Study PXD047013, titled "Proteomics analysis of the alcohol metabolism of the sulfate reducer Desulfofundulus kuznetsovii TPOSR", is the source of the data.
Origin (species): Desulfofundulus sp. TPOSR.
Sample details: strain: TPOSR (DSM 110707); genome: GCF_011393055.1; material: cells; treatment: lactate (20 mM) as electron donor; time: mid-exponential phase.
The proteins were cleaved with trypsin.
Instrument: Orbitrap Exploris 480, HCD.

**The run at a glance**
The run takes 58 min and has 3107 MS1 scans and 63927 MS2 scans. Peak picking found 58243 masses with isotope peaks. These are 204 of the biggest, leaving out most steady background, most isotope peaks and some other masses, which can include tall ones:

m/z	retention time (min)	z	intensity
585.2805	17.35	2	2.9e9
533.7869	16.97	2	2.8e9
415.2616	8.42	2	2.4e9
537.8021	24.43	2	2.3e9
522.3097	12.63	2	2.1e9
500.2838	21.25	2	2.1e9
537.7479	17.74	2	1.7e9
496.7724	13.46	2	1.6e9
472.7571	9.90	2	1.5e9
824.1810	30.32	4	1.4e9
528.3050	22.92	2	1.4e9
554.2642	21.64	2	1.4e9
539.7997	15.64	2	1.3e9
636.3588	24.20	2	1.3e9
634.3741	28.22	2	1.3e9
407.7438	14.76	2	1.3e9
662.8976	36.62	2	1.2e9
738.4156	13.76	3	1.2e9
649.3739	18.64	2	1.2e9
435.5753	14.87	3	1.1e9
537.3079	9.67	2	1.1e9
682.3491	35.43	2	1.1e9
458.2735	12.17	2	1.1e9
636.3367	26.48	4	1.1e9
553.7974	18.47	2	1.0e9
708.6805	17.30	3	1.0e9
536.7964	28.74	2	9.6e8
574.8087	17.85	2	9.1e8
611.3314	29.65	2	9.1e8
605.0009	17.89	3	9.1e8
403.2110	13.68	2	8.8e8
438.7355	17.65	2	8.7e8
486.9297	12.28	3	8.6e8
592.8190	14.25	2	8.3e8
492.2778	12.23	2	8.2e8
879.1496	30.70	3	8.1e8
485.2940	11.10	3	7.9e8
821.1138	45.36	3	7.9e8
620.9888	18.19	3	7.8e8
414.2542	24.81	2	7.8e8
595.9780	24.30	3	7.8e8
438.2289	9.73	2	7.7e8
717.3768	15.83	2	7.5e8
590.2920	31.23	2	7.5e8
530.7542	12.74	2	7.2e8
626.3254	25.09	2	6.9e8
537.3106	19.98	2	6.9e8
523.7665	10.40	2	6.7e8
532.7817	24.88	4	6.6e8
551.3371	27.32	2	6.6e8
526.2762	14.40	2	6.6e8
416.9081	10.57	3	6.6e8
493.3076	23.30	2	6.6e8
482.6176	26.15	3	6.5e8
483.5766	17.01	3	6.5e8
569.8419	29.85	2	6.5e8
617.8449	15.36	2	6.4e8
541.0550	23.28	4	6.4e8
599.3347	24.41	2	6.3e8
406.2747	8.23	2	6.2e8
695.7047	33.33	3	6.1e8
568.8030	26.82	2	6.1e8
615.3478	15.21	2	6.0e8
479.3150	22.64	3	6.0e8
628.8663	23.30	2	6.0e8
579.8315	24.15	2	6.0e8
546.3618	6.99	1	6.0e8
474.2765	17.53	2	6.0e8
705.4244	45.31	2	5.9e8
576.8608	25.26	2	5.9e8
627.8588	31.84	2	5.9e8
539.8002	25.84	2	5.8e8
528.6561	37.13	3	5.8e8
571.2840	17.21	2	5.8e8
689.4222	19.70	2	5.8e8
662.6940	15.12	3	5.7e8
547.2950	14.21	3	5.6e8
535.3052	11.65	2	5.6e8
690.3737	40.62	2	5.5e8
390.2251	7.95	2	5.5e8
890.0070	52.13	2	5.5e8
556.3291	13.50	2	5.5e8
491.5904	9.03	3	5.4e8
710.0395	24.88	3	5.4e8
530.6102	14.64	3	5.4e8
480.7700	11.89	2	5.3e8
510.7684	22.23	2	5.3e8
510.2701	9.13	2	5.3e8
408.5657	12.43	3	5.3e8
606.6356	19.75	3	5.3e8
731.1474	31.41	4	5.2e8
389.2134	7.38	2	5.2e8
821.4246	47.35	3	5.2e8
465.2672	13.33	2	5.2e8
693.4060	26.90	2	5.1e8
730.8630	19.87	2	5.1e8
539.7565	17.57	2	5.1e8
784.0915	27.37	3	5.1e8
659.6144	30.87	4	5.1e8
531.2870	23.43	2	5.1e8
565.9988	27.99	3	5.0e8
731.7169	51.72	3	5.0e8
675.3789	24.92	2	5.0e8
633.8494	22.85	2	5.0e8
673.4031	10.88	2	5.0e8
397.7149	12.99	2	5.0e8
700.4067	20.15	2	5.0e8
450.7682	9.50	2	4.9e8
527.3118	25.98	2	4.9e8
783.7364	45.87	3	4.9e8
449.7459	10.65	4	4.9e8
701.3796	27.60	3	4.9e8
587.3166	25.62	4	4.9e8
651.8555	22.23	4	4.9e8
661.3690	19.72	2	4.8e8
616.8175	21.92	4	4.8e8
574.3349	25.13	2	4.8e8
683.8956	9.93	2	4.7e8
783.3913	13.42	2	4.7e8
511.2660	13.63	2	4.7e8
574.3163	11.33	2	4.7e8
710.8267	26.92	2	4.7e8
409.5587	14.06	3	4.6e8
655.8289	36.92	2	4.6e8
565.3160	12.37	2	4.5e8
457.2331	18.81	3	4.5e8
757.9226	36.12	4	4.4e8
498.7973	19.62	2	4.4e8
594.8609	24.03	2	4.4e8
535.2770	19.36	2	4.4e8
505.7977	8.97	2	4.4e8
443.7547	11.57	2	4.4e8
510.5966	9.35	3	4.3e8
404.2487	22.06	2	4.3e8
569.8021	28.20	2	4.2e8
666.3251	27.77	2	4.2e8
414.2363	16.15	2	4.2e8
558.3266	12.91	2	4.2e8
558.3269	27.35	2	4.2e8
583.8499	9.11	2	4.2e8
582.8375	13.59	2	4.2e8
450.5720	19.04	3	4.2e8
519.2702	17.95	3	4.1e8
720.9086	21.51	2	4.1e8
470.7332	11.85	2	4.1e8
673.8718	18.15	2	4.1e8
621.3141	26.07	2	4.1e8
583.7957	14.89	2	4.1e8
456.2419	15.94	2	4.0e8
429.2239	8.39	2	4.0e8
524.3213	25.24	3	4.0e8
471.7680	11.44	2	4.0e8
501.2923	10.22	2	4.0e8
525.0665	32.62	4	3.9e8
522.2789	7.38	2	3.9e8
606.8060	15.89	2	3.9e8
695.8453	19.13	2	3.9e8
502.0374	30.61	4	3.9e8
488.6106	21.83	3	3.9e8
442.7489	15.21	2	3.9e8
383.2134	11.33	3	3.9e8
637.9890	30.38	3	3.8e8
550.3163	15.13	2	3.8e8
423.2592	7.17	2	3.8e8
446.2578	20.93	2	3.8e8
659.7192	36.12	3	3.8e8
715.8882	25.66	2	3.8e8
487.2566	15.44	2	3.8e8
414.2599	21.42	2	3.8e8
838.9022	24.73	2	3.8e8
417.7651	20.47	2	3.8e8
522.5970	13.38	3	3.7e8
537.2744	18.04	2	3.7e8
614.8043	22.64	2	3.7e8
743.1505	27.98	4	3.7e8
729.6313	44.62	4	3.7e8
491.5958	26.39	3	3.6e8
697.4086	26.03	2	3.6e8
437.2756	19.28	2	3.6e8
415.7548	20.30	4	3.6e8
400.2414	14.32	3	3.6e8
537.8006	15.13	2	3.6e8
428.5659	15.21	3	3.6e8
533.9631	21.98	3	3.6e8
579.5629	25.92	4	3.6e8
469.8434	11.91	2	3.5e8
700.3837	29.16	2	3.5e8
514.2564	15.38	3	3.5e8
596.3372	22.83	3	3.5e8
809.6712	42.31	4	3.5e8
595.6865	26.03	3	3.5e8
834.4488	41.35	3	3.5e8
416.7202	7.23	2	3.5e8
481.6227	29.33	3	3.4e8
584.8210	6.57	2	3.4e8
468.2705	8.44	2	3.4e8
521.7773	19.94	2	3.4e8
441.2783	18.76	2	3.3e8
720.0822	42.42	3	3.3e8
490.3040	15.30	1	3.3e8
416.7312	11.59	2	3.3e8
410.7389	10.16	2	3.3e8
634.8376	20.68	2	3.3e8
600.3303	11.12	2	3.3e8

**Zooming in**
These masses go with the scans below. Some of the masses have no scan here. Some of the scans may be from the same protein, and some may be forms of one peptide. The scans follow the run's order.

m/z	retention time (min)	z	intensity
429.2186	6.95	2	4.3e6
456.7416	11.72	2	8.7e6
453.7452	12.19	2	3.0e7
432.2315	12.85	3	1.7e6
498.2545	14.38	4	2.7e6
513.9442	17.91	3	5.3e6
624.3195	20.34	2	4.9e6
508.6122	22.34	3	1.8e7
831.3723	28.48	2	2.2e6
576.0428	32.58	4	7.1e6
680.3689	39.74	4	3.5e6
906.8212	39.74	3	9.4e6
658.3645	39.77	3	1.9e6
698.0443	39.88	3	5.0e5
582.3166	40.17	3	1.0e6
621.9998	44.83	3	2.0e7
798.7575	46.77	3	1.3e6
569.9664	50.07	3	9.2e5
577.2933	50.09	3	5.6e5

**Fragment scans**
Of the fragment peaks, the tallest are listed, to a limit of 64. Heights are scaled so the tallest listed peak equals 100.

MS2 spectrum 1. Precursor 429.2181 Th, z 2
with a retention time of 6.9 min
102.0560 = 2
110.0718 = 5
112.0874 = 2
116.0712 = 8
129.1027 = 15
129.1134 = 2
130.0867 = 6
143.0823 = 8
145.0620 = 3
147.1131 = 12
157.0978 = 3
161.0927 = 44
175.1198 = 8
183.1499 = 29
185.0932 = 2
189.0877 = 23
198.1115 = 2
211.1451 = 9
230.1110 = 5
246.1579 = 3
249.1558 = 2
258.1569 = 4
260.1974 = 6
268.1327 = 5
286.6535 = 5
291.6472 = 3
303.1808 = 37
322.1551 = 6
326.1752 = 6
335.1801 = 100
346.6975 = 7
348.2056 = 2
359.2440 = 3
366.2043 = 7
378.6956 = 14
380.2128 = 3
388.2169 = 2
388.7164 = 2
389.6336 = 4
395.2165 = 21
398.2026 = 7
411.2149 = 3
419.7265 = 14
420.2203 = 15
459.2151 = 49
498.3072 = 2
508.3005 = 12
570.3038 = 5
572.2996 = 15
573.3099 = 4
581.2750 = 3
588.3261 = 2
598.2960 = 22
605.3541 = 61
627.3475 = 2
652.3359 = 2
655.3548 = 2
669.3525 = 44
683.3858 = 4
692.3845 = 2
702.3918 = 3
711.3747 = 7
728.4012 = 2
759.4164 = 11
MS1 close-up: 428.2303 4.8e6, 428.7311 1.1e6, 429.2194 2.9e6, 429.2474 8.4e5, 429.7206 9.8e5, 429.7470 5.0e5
Marked peaks: {"175.1198": "y1", "322.1551": "y2", "459.2151": "y3", "572.2996": "y4", "286.6535": "y4++", "669.3525": "y5", "335.1801": "y5++", "378.6956": "y6++", "189.0877": "b2", "258.1569": "y2-CH4SO", "395.2165": "y3-CH4SO", "508.3005": "y4-CH4SO", "605.3541": "y5-CH4SO", "303.1808": "y5-CH4SO++", "692.3845": "y6-CH4SO", "346.6975": "y6-CH4SO++", "268.1327": "b3-H2O", "161.0927": "a2", "157.0978": "int. SP-CO", "183.1499": "int. PI-CO", "185.0932": "int. SP", "211.1451": "int. PI", "348.2056": "int. PIH", "110.0718": "imm. H", "112.0874": "imm. R-NH3", "129.1134": "imm. R"}
Match: TSPIHM(ox)R
Confidence: firm

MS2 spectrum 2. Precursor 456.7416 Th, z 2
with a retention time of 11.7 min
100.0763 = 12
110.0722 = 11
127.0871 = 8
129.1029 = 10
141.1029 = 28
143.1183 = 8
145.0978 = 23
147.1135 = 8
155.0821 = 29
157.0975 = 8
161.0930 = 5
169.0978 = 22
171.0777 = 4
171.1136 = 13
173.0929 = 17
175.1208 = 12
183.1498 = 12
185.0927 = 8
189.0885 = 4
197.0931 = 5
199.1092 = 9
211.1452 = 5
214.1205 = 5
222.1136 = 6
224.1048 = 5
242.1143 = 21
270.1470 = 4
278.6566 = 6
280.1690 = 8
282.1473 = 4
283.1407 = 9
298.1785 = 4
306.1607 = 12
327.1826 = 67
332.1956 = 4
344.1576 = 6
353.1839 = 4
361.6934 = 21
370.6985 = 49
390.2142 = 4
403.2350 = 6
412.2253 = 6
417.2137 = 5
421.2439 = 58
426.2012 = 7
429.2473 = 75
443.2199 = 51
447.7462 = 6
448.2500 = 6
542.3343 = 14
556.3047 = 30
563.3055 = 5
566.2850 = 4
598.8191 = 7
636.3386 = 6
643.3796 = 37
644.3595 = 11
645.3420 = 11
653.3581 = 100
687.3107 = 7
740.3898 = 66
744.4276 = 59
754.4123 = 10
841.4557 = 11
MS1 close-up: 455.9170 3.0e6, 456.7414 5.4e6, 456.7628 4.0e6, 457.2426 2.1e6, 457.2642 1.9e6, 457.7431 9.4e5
Marked peaks: {"175.1208": "y1", "306.1607": "y2", "443.2199": "y3", "556.3047": "y4", "278.6566": "y4++", "653.3581": "y5", "327.1826": "y5++", "740.3898": "y6", "370.6985": "y6++", "173.0929": "b2", "361.6934": "y6-H2O++", "155.0821": "b2-H2O", "242.1143": "b3-H2O", "145.0978": "a2", "157.0975": "int. SP-CO", "161.0930": "int. TS-CO", "171.0777": "int. TS-H2O", "183.1498": "int. PI-CO", "185.0927": "int. SP", "189.0885": "int. TS", "211.1452": "int. PI", "280.1690": "int. SPI-H2O", "298.1785": "int. SPI", "110.0722": "imm. H"}
Match: ATSPIHMR
Confidence: firm

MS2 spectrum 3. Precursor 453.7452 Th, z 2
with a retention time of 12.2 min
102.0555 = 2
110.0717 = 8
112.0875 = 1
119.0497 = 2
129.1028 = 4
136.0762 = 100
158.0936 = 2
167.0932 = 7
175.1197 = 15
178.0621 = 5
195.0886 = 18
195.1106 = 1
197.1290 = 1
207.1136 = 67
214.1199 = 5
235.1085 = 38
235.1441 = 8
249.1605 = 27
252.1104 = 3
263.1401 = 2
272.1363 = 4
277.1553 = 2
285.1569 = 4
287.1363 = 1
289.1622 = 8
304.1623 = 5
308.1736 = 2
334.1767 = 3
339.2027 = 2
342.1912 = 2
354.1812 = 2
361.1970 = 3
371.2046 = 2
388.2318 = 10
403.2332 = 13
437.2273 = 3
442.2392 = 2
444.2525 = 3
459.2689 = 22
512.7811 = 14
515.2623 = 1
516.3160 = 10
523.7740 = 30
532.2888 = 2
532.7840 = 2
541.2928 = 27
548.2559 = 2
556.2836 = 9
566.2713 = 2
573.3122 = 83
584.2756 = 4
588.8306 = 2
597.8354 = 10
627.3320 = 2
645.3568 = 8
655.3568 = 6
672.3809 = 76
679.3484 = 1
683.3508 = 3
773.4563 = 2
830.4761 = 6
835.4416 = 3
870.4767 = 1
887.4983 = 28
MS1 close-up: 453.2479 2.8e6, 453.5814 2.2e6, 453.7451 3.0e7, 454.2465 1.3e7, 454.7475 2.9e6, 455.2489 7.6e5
Marked peaks: {"175.1197": "y1", "289.1622": "y2", "388.2318": "y3", "459.2689": "y4", "573.3122": "y5", "672.3809": "y6", "835.4416": "y7", "235.1085": "b2", "334.1767": "b3", "158.0936": "y1-NH3", "272.1363": "y2-NH3", "371.2046": "y3-NH3", "442.2392": "y4-NH3", "556.2836": "y5-NH3", "655.3568": "y6-NH3", "207.1136": "a2", "214.1199": "int. VN", "235.1441": "int. YV-CO", "263.1401": "int. YV", "285.1569": "int. VNA", "112.0875": "imm. R-NH3", "136.0762": "imm. Y"}
Match: AYVNAVNR
Confidence: firm

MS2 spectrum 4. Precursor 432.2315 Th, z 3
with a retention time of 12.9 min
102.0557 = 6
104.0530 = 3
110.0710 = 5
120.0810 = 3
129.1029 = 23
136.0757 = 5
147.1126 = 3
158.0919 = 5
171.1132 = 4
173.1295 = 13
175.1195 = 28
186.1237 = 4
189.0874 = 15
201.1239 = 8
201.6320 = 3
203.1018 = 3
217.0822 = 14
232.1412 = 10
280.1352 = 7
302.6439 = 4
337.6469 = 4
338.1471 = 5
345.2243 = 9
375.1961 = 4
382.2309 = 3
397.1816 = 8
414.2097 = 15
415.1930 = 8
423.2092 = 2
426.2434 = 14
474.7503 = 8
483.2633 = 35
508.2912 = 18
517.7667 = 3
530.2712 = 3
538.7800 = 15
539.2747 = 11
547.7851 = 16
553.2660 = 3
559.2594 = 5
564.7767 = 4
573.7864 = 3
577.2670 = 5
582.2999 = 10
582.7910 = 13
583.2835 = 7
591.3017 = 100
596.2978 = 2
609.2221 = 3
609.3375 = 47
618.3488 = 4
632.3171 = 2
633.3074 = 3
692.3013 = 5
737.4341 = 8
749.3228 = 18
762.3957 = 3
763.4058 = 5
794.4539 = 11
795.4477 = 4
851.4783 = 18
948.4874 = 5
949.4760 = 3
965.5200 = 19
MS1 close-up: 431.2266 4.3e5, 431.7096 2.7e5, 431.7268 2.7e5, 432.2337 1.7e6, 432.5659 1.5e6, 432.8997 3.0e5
Marked peaks: {"175.1195": "y1", "232.1412": "y2", "345.2243": "y3", "508.2912": "y4", "609.3375": "y5", "737.4341": "y6", "794.4539": "y7", "851.4783": "y8", "426.2434": "y8++", "965.5200": "y9", "483.2633": "y9++", "547.7851": "y10++", "591.3017": "y11++", "201.1239": "b2", "158.0919": "y1-NH3", "948.4874": "y9-NH3", "474.7503": "y9-NH3++", "538.7800": "y10-H2O++", "539.2747": "y10-NH3++", "582.2999": "y11-H2O++", "582.7910": "y11-NH3++", "173.1295": "a2", "171.1132": "int. LG", "186.1237": "int. GK", "189.0874": "int. SE-CO", "217.0822": "int. SE", "102.0557": "imm. E", "136.0757": "imm. Y"}
Match: ISENGGKTYLGR
Confidence: firm

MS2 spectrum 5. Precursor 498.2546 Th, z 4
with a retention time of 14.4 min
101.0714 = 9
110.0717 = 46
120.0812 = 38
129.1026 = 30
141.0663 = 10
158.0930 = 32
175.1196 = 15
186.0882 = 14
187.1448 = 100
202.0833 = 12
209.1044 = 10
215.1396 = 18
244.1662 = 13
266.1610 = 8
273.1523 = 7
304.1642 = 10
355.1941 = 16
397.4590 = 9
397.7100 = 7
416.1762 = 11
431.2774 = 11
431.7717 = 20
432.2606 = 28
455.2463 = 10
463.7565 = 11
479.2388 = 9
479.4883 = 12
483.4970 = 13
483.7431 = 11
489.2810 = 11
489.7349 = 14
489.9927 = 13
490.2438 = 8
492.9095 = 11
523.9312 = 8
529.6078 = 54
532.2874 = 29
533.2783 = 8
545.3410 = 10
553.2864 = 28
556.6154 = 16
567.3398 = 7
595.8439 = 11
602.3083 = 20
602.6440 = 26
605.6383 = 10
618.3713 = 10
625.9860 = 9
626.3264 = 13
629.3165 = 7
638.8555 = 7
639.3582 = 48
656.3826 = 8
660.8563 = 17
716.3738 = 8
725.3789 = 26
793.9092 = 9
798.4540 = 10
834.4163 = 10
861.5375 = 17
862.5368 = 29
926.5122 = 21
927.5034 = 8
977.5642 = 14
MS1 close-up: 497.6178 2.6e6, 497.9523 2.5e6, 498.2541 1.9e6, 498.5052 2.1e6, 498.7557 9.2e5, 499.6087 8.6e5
Marked peaks: {"175.1196": "y1", "304.1642": "y2", "432.2606": "y3", "545.3410": "y4", "798.4540": "y7", "926.5122": "y8", "463.7565": "y8++", "532.2874": "y9++", "355.1941": "y9+++", "660.8563": "y12++", "725.3789": "y13++", "793.9092": "y14++", "529.6078": "y14+++", "553.2864": "y15+++", "602.3083": "y16+++", "625.9860": "y17+++", "186.0882": "b2", "455.2463": "y8-NH3++", "716.3738": "y13-H2O++", "158.0930": "a2", "209.1044": "int. AH", "101.0714": "imm. Q", "110.0717": "imm. H", "120.0812": "imm. F", "602.6440": "y16+++ 13C", "626.3264": "y17+++ 13C"}
Match: NAFAHESGIHQD(-h2o)GVLKER
Confidence: good

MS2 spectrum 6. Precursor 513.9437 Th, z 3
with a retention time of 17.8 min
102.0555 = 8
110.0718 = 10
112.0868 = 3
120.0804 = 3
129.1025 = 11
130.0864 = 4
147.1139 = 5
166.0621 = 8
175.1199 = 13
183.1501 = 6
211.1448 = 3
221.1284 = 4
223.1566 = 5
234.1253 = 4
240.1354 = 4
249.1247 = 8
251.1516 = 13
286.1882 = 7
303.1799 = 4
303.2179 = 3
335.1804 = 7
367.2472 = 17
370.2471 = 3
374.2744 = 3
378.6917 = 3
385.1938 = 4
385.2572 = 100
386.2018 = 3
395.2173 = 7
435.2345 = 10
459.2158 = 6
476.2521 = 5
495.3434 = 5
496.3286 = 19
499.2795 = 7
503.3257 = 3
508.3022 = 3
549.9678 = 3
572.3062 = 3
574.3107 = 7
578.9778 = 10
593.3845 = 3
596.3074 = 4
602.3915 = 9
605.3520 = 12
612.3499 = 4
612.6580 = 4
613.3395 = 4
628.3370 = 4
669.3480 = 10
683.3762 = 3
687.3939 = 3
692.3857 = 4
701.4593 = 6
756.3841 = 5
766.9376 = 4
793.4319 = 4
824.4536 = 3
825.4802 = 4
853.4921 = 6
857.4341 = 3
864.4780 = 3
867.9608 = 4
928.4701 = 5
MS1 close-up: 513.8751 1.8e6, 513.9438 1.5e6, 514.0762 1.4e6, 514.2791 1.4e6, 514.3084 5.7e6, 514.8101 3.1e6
Compared with scan 1, this peptide measures about 682.39 Da heavier. Recurring here: that scan's y1, y3, y5, y5++ and y6++.
Marked peaks: {"175.1199": "y1", "459.2158": "y3", "669.3480": "y5", "335.1804": "y5++", "756.3841": "y6", "378.6917": "y6++", "857.4341": "y7", "928.4701": "y8", "476.2521": "y12+++", "251.1516": "b2", "612.3499": "b5", "395.2173": "y3-CH4SO", "508.3022": "y4-CH4SO", "605.3520": "y5-CH4SO", "303.1799": "y5-CH4SO++", "692.3857": "y6-CH4SO", "793.4319": "y7-CH4SO", "864.4780": "y8-CH4SO", "223.1566": "a2", "435.2345": "int. SPIH", "110.0718": "imm. H", "112.0868": "imm. R-NH3", "120.0804": "imm. F"}
Match: IHTFIATSPIHM(ox)R
Confidence: firm

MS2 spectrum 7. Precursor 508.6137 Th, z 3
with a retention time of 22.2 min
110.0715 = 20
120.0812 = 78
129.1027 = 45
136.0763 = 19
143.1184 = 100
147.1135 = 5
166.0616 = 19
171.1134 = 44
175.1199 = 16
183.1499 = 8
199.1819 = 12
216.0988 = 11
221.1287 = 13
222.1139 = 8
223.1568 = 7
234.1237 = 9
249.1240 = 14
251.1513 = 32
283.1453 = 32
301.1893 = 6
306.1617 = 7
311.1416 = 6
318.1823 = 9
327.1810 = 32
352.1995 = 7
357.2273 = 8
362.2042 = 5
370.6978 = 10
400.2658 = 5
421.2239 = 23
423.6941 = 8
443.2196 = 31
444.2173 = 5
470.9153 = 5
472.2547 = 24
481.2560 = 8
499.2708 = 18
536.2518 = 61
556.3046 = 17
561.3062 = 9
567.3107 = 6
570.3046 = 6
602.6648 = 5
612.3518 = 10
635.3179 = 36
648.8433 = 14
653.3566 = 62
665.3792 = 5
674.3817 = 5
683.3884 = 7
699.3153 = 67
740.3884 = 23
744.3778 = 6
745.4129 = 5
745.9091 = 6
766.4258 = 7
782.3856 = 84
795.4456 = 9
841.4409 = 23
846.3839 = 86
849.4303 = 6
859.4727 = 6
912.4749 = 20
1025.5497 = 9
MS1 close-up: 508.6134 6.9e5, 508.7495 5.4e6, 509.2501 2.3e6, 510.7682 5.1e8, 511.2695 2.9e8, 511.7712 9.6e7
Compared with scan 6, this peptide measures about 15.99 Da lighter. Shared peaks include scan 6's b2, b5 and y1. Moved by the same mass, divided by the ion's charge: scan 6's y3 to 443.2196, y5 to 653.3566, y5++ to 327.1810, y6 to 740.3884, y6++ to 370.6978.
Marked peaks: {"175.1199": "y1", "306.1617": "y2", "443.2196": "y3", "222.1139": "y3++", "556.3046": "y4", "653.3566": "y5", "327.1810": "y5++", "740.3884": "y6", "370.6978": "y6++", "841.4409": "y7", "421.2239": "y7++", "912.4749": "y8", "1025.5497": "y9", "470.9153": "y12+++", "251.1513": "b2", "352.1995": "b3", "499.2708": "b4", "612.3518": "b5", "683.3884": "b6", "481.2560": "b4-H2O", "665.3792": "b6-H2O", "766.4258": "b7-H2O", "223.1568": "a2", "110.0715": "imm. H", "120.0812": "imm. F"}
Match: IHTFIATSPIHMR
Confidence: firm

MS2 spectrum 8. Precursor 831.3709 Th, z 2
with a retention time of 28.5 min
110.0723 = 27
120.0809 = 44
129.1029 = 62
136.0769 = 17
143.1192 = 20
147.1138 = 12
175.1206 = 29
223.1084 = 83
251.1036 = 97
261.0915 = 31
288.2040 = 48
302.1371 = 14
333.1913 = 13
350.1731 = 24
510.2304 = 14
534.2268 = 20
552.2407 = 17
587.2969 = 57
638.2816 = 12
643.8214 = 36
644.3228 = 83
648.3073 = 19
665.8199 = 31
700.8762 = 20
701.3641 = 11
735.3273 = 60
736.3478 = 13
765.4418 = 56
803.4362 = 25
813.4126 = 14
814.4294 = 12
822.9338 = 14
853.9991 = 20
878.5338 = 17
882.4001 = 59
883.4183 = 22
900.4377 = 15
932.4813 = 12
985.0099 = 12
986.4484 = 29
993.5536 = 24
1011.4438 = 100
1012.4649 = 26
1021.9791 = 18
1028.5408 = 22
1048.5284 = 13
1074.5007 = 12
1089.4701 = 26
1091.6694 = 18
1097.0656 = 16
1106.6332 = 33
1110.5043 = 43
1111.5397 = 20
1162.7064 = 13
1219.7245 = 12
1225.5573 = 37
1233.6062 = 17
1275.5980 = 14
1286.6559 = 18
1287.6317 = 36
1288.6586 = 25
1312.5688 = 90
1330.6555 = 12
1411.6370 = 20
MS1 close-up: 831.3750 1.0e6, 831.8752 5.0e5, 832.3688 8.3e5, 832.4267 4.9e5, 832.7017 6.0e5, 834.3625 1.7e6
Marked peaks: {"175.1206": "y1", "333.1913": "y3", "648.3073": "y6", "735.3273": "y7", "882.4001": "y8", "1011.4438": "y9", "1110.5043": "y10", "1225.5573": "y11", "1312.5688": "y12", "1411.6370": "y13", "251.1036": "b2", "350.1731": "b3", "552.2407": "b5", "534.2268": "b5-H2O", "223.1084": "a2", "302.1371": "int. VSD", "120.0809": "imm. F", "136.0769": "imm. Y"}
Match: SYVSDVEFSAEDASR
Confidence: firm

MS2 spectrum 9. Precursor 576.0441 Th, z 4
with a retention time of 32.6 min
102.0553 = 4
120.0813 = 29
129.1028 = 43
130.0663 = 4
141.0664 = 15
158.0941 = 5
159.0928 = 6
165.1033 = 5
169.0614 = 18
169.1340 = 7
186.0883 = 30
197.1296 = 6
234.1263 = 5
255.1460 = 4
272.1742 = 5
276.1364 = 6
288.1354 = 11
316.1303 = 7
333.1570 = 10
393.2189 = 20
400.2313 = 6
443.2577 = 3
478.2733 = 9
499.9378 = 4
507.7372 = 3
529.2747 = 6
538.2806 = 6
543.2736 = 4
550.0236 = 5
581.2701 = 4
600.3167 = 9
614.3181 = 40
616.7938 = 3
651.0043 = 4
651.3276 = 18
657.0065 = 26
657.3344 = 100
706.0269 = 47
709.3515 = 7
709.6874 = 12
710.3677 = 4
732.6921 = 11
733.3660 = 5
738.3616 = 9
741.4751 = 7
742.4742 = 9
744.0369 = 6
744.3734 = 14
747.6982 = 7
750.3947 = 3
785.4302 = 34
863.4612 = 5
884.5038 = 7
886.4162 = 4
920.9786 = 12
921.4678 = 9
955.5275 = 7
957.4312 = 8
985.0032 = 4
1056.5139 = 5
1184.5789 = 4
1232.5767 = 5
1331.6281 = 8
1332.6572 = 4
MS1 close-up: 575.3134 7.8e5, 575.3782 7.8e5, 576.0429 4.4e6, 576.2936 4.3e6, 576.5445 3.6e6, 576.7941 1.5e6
Marked peaks: {"272.1742": "y2", "400.2313": "y3", "529.2747": "y4", "600.3167": "y5", "657.3344": "y6", "785.4302": "y7", "393.2189": "y7++", "884.5038": "y8", "955.5275": "y9", "478.2733": "y9++", "499.9378": "y13+++", "538.2806": "y14+++", "863.4612": "y15++", "920.9786": "y16++", "614.3181": "y16+++", "985.0032": "y17++", "657.0065": "y17+++", "706.0269": "y18+++", "744.0369": "y19+++", "186.0883": "b2", "333.1570": "b3", "709.6874": "b19+++", "255.1460": "y2-NH3", "169.0614": "b2-NH3", "316.1303": "b3-NH3", "507.7372": "b9-NH3++", "158.0941": "a2", "276.1364": "int. FQ", "543.2736": "int. RAWE", "102.0553": "imm. E", "120.0813": "imm. F", "159.0928": "imm. W", "744.3734": "y19+++ 13C"}
Match: ANFQDIDRAWEAVKGAEQPR
Confidence: firm

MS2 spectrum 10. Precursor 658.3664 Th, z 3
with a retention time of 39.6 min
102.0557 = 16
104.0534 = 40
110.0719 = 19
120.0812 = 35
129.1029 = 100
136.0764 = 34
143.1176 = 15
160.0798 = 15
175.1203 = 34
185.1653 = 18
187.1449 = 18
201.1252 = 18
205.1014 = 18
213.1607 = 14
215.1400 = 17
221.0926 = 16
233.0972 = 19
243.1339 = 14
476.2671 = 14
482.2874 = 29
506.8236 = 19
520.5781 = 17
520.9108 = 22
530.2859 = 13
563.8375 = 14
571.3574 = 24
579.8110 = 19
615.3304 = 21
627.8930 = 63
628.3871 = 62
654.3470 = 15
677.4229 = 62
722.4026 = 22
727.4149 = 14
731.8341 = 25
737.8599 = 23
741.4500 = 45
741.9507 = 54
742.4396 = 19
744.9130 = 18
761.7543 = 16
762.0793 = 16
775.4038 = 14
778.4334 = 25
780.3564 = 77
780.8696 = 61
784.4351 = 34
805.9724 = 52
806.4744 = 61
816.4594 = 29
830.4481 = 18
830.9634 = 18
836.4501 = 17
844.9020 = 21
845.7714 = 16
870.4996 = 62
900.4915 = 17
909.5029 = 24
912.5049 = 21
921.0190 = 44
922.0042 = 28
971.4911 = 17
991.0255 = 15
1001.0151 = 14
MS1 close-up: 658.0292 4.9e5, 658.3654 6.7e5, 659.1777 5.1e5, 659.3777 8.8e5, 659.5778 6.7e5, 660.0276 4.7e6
Marked peaks: {"175.1203": "y1", "506.8236": "y10++", "627.8930": "y12++", "677.4229": "y13++", "741.4500": "y14++", "805.9724": "y15++", "870.4996": "y16++", "921.0190": "y17++", "233.0972": "b2", "912.5049": "y17-NH3++", "205.1014": "a2", "102.0557": "imm. E", "104.0534": "imm. M", "741.9507": "y14++ 13C", "806.4744": "y15++ 13C"}
Match: MTEEQVIEAAVAAVKRAR picked at isotope +1
Confidence: good

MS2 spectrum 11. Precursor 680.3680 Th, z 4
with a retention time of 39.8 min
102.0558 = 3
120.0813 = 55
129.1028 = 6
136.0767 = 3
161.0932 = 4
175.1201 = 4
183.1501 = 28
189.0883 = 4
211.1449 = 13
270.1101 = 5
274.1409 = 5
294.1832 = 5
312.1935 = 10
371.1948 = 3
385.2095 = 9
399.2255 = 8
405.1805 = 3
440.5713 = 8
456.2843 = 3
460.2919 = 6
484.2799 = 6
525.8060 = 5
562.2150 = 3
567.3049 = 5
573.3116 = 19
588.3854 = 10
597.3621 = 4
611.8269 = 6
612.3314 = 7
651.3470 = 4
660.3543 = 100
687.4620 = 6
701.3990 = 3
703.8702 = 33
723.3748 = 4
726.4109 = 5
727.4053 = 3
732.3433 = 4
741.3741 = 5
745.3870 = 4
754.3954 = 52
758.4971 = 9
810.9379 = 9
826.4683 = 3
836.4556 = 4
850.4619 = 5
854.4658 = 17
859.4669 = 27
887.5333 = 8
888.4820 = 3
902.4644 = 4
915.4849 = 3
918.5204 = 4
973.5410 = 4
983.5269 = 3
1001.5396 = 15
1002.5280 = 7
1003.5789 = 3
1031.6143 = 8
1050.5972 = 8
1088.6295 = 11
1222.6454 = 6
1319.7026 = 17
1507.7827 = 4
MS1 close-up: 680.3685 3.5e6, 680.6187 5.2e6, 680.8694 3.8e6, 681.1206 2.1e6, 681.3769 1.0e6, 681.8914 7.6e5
Marked peaks: {"175.1201": "y1", "460.2919": "y4", "588.3854": "y5", "687.4620": "y6", "758.4971": "y7", "887.5333": "y8", "1050.5972": "y9", "525.8060": "y9++", "1222.6454": "y11", "611.8269": "y11++", "1319.7026": "y12", "660.3543": "y12++", "440.5713": "y12+++", "703.8702": "y13++", "1507.7827": "y14", "754.3954": "y14++", "810.9379": "y15++", "859.4669": "y16++", "573.3116": "y16+++", "385.2095": "b4", "484.2799": "b5", "597.3621": "b6", "726.4109": "b7", "854.4658": "b9", "1001.5396": "b10", "651.3470": "y12-H2O++", "745.3870": "y14-H2O++", "850.4619": "y16-H2O++", "836.4556": "b9-H2O", "983.5269": "b10-H2O", "456.2843": "a5", "826.4683": "a9", "973.5410": "a10", "161.0932": "int. TS-CO", "183.1501": "int. PI-CO", "189.0883": "int. TS", "211.1449": "int. PI", "270.1101": "int. PGD", "294.1832": "int. PIT-H2O", "312.1935": "int. PIT", "371.1948": "int. GVDV", "399.2255": "int. PITS", "405.1805": "int. EAGF", "562.2150": "int. PGDYE", "102.0558": "imm. E", "120.0813": "imm. F", "136.0767": "imm. Y", "612.3314": "y11++ 13C"}
Match: LGVDVIEAGFPITSPGDYEAVKTIAR
Confidence: firm

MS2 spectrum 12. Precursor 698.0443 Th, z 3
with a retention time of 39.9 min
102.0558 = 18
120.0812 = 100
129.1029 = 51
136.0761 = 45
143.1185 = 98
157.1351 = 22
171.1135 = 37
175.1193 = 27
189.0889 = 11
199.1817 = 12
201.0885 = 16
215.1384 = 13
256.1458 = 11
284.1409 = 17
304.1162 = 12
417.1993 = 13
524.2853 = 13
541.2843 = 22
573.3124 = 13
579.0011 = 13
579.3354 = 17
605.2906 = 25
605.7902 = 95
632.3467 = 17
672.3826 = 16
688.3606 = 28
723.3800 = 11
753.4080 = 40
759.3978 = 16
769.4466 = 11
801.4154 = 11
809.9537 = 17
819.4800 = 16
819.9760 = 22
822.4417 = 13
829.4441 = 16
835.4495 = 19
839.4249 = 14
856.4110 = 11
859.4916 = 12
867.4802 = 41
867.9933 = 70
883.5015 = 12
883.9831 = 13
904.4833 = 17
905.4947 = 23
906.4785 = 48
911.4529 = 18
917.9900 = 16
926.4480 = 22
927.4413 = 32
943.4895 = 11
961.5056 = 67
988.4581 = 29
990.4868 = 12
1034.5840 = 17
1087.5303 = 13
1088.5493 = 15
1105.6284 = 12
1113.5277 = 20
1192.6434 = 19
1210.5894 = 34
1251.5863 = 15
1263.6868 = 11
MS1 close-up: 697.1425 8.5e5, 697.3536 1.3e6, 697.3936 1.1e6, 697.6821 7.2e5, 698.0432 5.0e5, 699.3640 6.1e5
Relative to scan 3, this peptide measures about 1185.64 Da heavier. Shared peaks include that scan's y1, y5, y6 and y7.
Marked peaks: {"175.1193": "y1", "573.3124": "y5", "672.3826": "y6", "835.4495": "y7", "906.4785": "y8", "1034.5840": "y9", "1105.6284": "y10", "1192.6434": "y11", "1263.6868": "y12", "632.3467": "y12++", "753.4080": "y14++", "809.9537": "y15++", "917.9900": "y17++", "961.5056": "y18++", "171.1135": "b2", "688.3606": "y13-NH3++", "143.1185": "a2", "304.1162": "int. STD", "417.1993": "int. ISTD", "102.0558": "imm. E", "136.0761": "imm. Y"}
Match: GISTDILEASAKAYVNAVNR
Confidence: firm
Apparently also in the isolation window: QLAELADVYVNDAFGTAHR (3+, m/z 697.35): y5 541.2843, y7 759.3978, y9 988.4581, y10 1087.5303

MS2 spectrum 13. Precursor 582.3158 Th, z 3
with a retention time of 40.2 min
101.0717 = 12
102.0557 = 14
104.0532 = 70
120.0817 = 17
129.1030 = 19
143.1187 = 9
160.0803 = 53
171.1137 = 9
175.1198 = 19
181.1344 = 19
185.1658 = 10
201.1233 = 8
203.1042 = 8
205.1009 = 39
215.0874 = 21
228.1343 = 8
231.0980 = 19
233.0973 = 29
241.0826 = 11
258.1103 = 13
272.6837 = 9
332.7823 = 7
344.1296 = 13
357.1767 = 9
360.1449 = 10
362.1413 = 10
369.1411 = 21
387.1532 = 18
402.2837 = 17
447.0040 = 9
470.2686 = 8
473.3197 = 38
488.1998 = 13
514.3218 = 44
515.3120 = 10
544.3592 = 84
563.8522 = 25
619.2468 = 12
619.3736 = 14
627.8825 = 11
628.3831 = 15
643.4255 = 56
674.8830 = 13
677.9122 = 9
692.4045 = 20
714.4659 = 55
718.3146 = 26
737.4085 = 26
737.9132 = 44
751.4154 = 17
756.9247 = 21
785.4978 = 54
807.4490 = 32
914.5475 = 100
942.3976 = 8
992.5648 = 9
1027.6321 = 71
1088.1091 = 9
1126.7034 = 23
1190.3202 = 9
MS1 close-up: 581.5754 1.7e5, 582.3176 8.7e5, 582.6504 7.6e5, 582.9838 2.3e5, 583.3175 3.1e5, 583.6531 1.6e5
Marked peaks: {"175.1198": "y1", "402.2837": "y3", "473.3197": "y4", "544.3592": "y5", "272.6837": "y5++", "643.4255": "y6", "714.4659": "y7", "785.4978": "y8", "914.5475": "y9", "1027.6321": "y10", "514.3218": "y10++", "1126.7034": "y11", "563.8522": "y11++", "627.8825": "y12++", "692.4045": "y13++", "756.9247": "y14++", "807.4490": "y15++", "233.0973": "b2", "362.1413": "b3", "619.2468": "b5", "718.3146": "b6", "619.3736": "y12-NH3++", "215.0874": "b2-H2O", "344.1296": "b3-H2O", "205.1009": "a2", "143.1187": "int. AV-CO", "171.1137": "int. AV", "203.1042": "int. TE-CO", "228.1343": "int. QV", "231.0980": "int. TE", "258.1103": "int. EQ", "357.1767": "int. EQV", "360.1449": "int. TEE", "369.1411": "int. EEQ-H2O", "387.1532": "int. EEQ", "488.1998": "int. TEEQ", "101.0717": "imm. Q", "102.0557": "imm. E", "104.0532": "imm. M", "628.3831": "y12++ 13C"}
Match: MTEEQVIEAAVAAVKR
Confidence: firm

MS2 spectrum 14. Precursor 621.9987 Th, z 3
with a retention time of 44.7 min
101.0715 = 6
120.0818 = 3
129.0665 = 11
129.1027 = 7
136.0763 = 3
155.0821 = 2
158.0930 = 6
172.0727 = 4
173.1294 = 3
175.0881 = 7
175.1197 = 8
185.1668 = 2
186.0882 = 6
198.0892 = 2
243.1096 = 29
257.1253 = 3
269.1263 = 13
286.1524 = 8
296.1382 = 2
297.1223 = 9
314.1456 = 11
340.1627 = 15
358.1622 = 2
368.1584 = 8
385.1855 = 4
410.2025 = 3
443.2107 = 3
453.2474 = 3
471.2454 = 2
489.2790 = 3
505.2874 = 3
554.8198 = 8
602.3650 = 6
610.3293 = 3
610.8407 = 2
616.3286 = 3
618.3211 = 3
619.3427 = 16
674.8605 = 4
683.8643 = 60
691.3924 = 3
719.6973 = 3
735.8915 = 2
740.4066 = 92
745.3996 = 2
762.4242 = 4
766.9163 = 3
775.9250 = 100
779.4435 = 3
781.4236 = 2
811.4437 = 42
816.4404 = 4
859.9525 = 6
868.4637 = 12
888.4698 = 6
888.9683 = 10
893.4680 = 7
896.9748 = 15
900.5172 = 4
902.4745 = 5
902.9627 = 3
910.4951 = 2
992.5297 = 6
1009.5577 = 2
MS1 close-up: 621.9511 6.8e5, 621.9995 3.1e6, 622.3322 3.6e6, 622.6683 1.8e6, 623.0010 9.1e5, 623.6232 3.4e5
Marked peaks: {"175.1197": "y1", "910.4951": "y7", "1009.5577": "y8", "505.2874": "y8++", "554.8198": "y9++", "619.3427": "y10++", "683.8643": "y11++", "740.4066": "y12++", "775.9250": "y13++", "811.4437": "y14++", "868.4637": "y15++", "896.9748": "y16++", "129.0665": "b2", "243.1096": "b3", "314.1456": "b4", "385.1855": "b5", "158.0930": "y1-NH3", "691.3924": "y5-NH3", "762.4242": "y6-NH3", "893.4680": "y7-NH3", "992.5297": "y8-NH3", "674.8605": "y11-H2O++", "766.9163": "y13-H2O++", "859.9525": "y15-NH3++", "888.4698": "y16-NH3++", "296.1382": "b4-H2O", "297.1223": "b4-NH3", "368.1584": "b5-NH3", "101.0715": "a2", "286.1524": "a4", "616.3286": "parent-NH3+++", "172.0727": "int. GN", "186.0882": "int. NA", "257.1253": "int. NAA", "358.1622": "int. EEV", "471.2454": "int. LEEV", "136.0763": "imm. Y", "888.9683": "y16-NH3++ 13C"}
Match: AGNAALEEVVMALYTRR
Confidence: firm

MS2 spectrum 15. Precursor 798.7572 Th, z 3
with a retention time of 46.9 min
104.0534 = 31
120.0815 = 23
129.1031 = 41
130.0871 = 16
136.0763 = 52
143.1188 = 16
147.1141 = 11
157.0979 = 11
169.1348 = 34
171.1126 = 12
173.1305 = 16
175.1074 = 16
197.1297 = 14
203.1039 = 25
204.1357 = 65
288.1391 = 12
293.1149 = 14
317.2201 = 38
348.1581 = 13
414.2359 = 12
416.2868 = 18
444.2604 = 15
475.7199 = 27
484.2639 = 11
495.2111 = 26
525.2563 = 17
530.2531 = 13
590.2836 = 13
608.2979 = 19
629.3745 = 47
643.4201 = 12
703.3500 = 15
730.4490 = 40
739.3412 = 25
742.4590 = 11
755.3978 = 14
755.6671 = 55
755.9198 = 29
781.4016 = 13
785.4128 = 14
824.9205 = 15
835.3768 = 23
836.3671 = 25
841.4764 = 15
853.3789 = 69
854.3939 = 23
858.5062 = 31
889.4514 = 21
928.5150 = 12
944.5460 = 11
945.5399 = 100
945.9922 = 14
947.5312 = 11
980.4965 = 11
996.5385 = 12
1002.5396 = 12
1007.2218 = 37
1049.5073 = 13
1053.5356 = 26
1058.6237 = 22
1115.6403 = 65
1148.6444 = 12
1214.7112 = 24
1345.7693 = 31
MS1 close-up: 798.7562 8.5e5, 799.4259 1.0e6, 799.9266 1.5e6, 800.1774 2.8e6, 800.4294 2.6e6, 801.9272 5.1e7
Marked peaks: {"147.1141": "y1", "204.1357": "y2", "317.2201": "y3", "416.2868": "y4", "643.4201": "y6", "730.4490": "y7", "858.5062": "y8", "945.5399": "y9", "1058.6237": "y10", "1115.6403": "y11", "1214.7112": "y12", "1345.7693": "y13", "203.1039": "b2", "495.2111": "b4", "608.2979": "b5", "739.3412": "b6", "853.3789": "b7", "1049.5073": "b9", "129.1031": "y1-H2O", "130.0871": "y1-NH3", "841.4764": "y8-NH3", "928.5150": "y9-NH3", "348.1581": "b3-H2O", "590.2836": "b5-H2O", "835.3768": "b7-H2O", "836.3671": "b7-NH3", "175.1074": "a2", "143.1188": "int. GI-CO", "157.0979": "int. VG", "169.1348": "int. PV-CO", "171.1126": "int. GI", "197.1297": "int. PV", "288.1391": "int. MVG", "293.1149": "int. YE", "414.2359": "int. SNLV", "484.2639": "int. PVMVG", "104.0534": "imm. M", "136.0763": "imm. Y"}
Match: TTYEIMNPVMVGISQSNLVLGK
Confidence: firm

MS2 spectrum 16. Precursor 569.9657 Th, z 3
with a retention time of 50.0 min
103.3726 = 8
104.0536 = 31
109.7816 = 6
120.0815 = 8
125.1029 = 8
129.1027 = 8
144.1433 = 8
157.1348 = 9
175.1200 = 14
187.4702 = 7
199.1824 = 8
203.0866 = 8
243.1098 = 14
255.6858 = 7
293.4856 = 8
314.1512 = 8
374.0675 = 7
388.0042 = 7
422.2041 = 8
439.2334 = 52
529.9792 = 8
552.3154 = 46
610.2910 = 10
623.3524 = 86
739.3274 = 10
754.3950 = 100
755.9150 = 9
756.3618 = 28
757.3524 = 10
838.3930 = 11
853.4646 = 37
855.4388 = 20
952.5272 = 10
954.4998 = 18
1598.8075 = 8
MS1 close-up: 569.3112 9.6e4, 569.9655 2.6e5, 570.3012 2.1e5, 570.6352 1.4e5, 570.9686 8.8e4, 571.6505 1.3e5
Compared with scan 14, this peptide measures about 156.10 Da lighter. Recurring here: scan 14's b3, b4 and y1. Moved by the same mass: scan 14's y7 to 754.3950 (y6 here), y8 to 853.4646 (y7 here).
Marked peaks: {"175.1200": "y1", "439.2334": "y3", "552.3154": "y4", "623.3524": "y5", "754.3950": "y6", "853.4646": "y7", "952.5272": "y8", "243.1098": "b3", "314.1512": "b4", "756.3618": "b8", "855.4388": "b9", "954.4998": "b10", "422.2041": "y3-NH3", "610.2910": "b7-NH3", "739.3274": "b8-NH3", "838.3930": "b9-NH3", "203.0866": "int. MA", "104.0536": "imm. M"}
Match: AGNAALEEVVMALYTR
Confidence: firm

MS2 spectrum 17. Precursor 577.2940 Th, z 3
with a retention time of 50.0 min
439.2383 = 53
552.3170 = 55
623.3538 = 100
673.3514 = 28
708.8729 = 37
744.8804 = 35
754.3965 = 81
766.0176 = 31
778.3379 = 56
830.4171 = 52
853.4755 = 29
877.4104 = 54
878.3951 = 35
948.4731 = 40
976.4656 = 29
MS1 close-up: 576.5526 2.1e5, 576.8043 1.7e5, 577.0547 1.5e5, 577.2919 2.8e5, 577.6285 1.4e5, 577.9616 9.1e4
Relative to scan 16, this peptide measures about 21.98 Da heavier. Recurring here: scan 16's y3, y4, y5, y6 and y7. Shifted by that mass: that scan's b8 to 778.3379, b9 to 877.4104, b10 to 976.4656.
Marked peaks: {"439.2383": "y3", "552.3170": "y4", "623.3538": "y5", "754.3965": "y6", "853.4755": "y7", "673.3514": "y11++", "708.8729": "y12++", "778.3379": "b8", "877.4104": "b9", "976.4656": "b10"}
Match: AGNAALEEVVMALYTR with a sodium ion in place of a proton (+21.982 Da); the site is not settled
Confidence: good

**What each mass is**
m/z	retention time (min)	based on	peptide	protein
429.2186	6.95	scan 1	TSPIHM(ox)R	leuA
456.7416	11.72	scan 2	ATSPIHMR	leuA
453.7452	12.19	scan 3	AYVNAVNR	leuA
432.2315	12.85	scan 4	ISENGGKTYLGR	leuA
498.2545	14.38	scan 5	NAFAHESGIHQD(-h2o)GVLKER	leuA
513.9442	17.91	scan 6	IHTFIATSPIHM(ox)R	leuA
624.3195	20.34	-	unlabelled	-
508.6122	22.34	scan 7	IHTFIATSPIHMR	leuA
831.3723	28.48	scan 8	SYVSDVEFSAEDASR	leuA
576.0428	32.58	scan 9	ANFQDIDRAWEAVKGAEQPR	leuA
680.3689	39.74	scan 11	LGVDVIEAGFPITSPGDYEAVKTIAR	leuA
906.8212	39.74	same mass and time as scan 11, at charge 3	LGVDVIEAGFPITSPGDYEAVKTIAR	leuA
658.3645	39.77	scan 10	MTEEQVIEAAVAAVKRAR picked at isotope +1	leuA
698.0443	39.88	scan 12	GISTDILEASAKAYVNAVNR	leuA
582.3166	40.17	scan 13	MTEEQVIEAAVAAVKR	leuA
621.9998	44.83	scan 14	AGNAALEEVVMALYTRR	leuA
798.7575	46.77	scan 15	TTYEIMNPVMVGISQSNLVLGK	leuA
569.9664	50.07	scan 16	AGNAALEEVVMALYTR	leuA
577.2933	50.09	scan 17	AGNAALEEVVMALYTR plus a sodium ion in place of a proton (+21.982 Da), site not determined	leuA

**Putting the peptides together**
- Scans 1, 2, 3, 4, 5, 6, 7, 8, 9, 10, 11, 12, 13, 14, 15, 16 and 17: 15 peptides of 2-isopropylmalate synthase (leuA, A0A1M6E579, Desulfofundulus thermosubterraneus). These scans cover residues 38-63, 76-108, 113-145, 236-252, 291-330 and 467-498 of its 514 residues.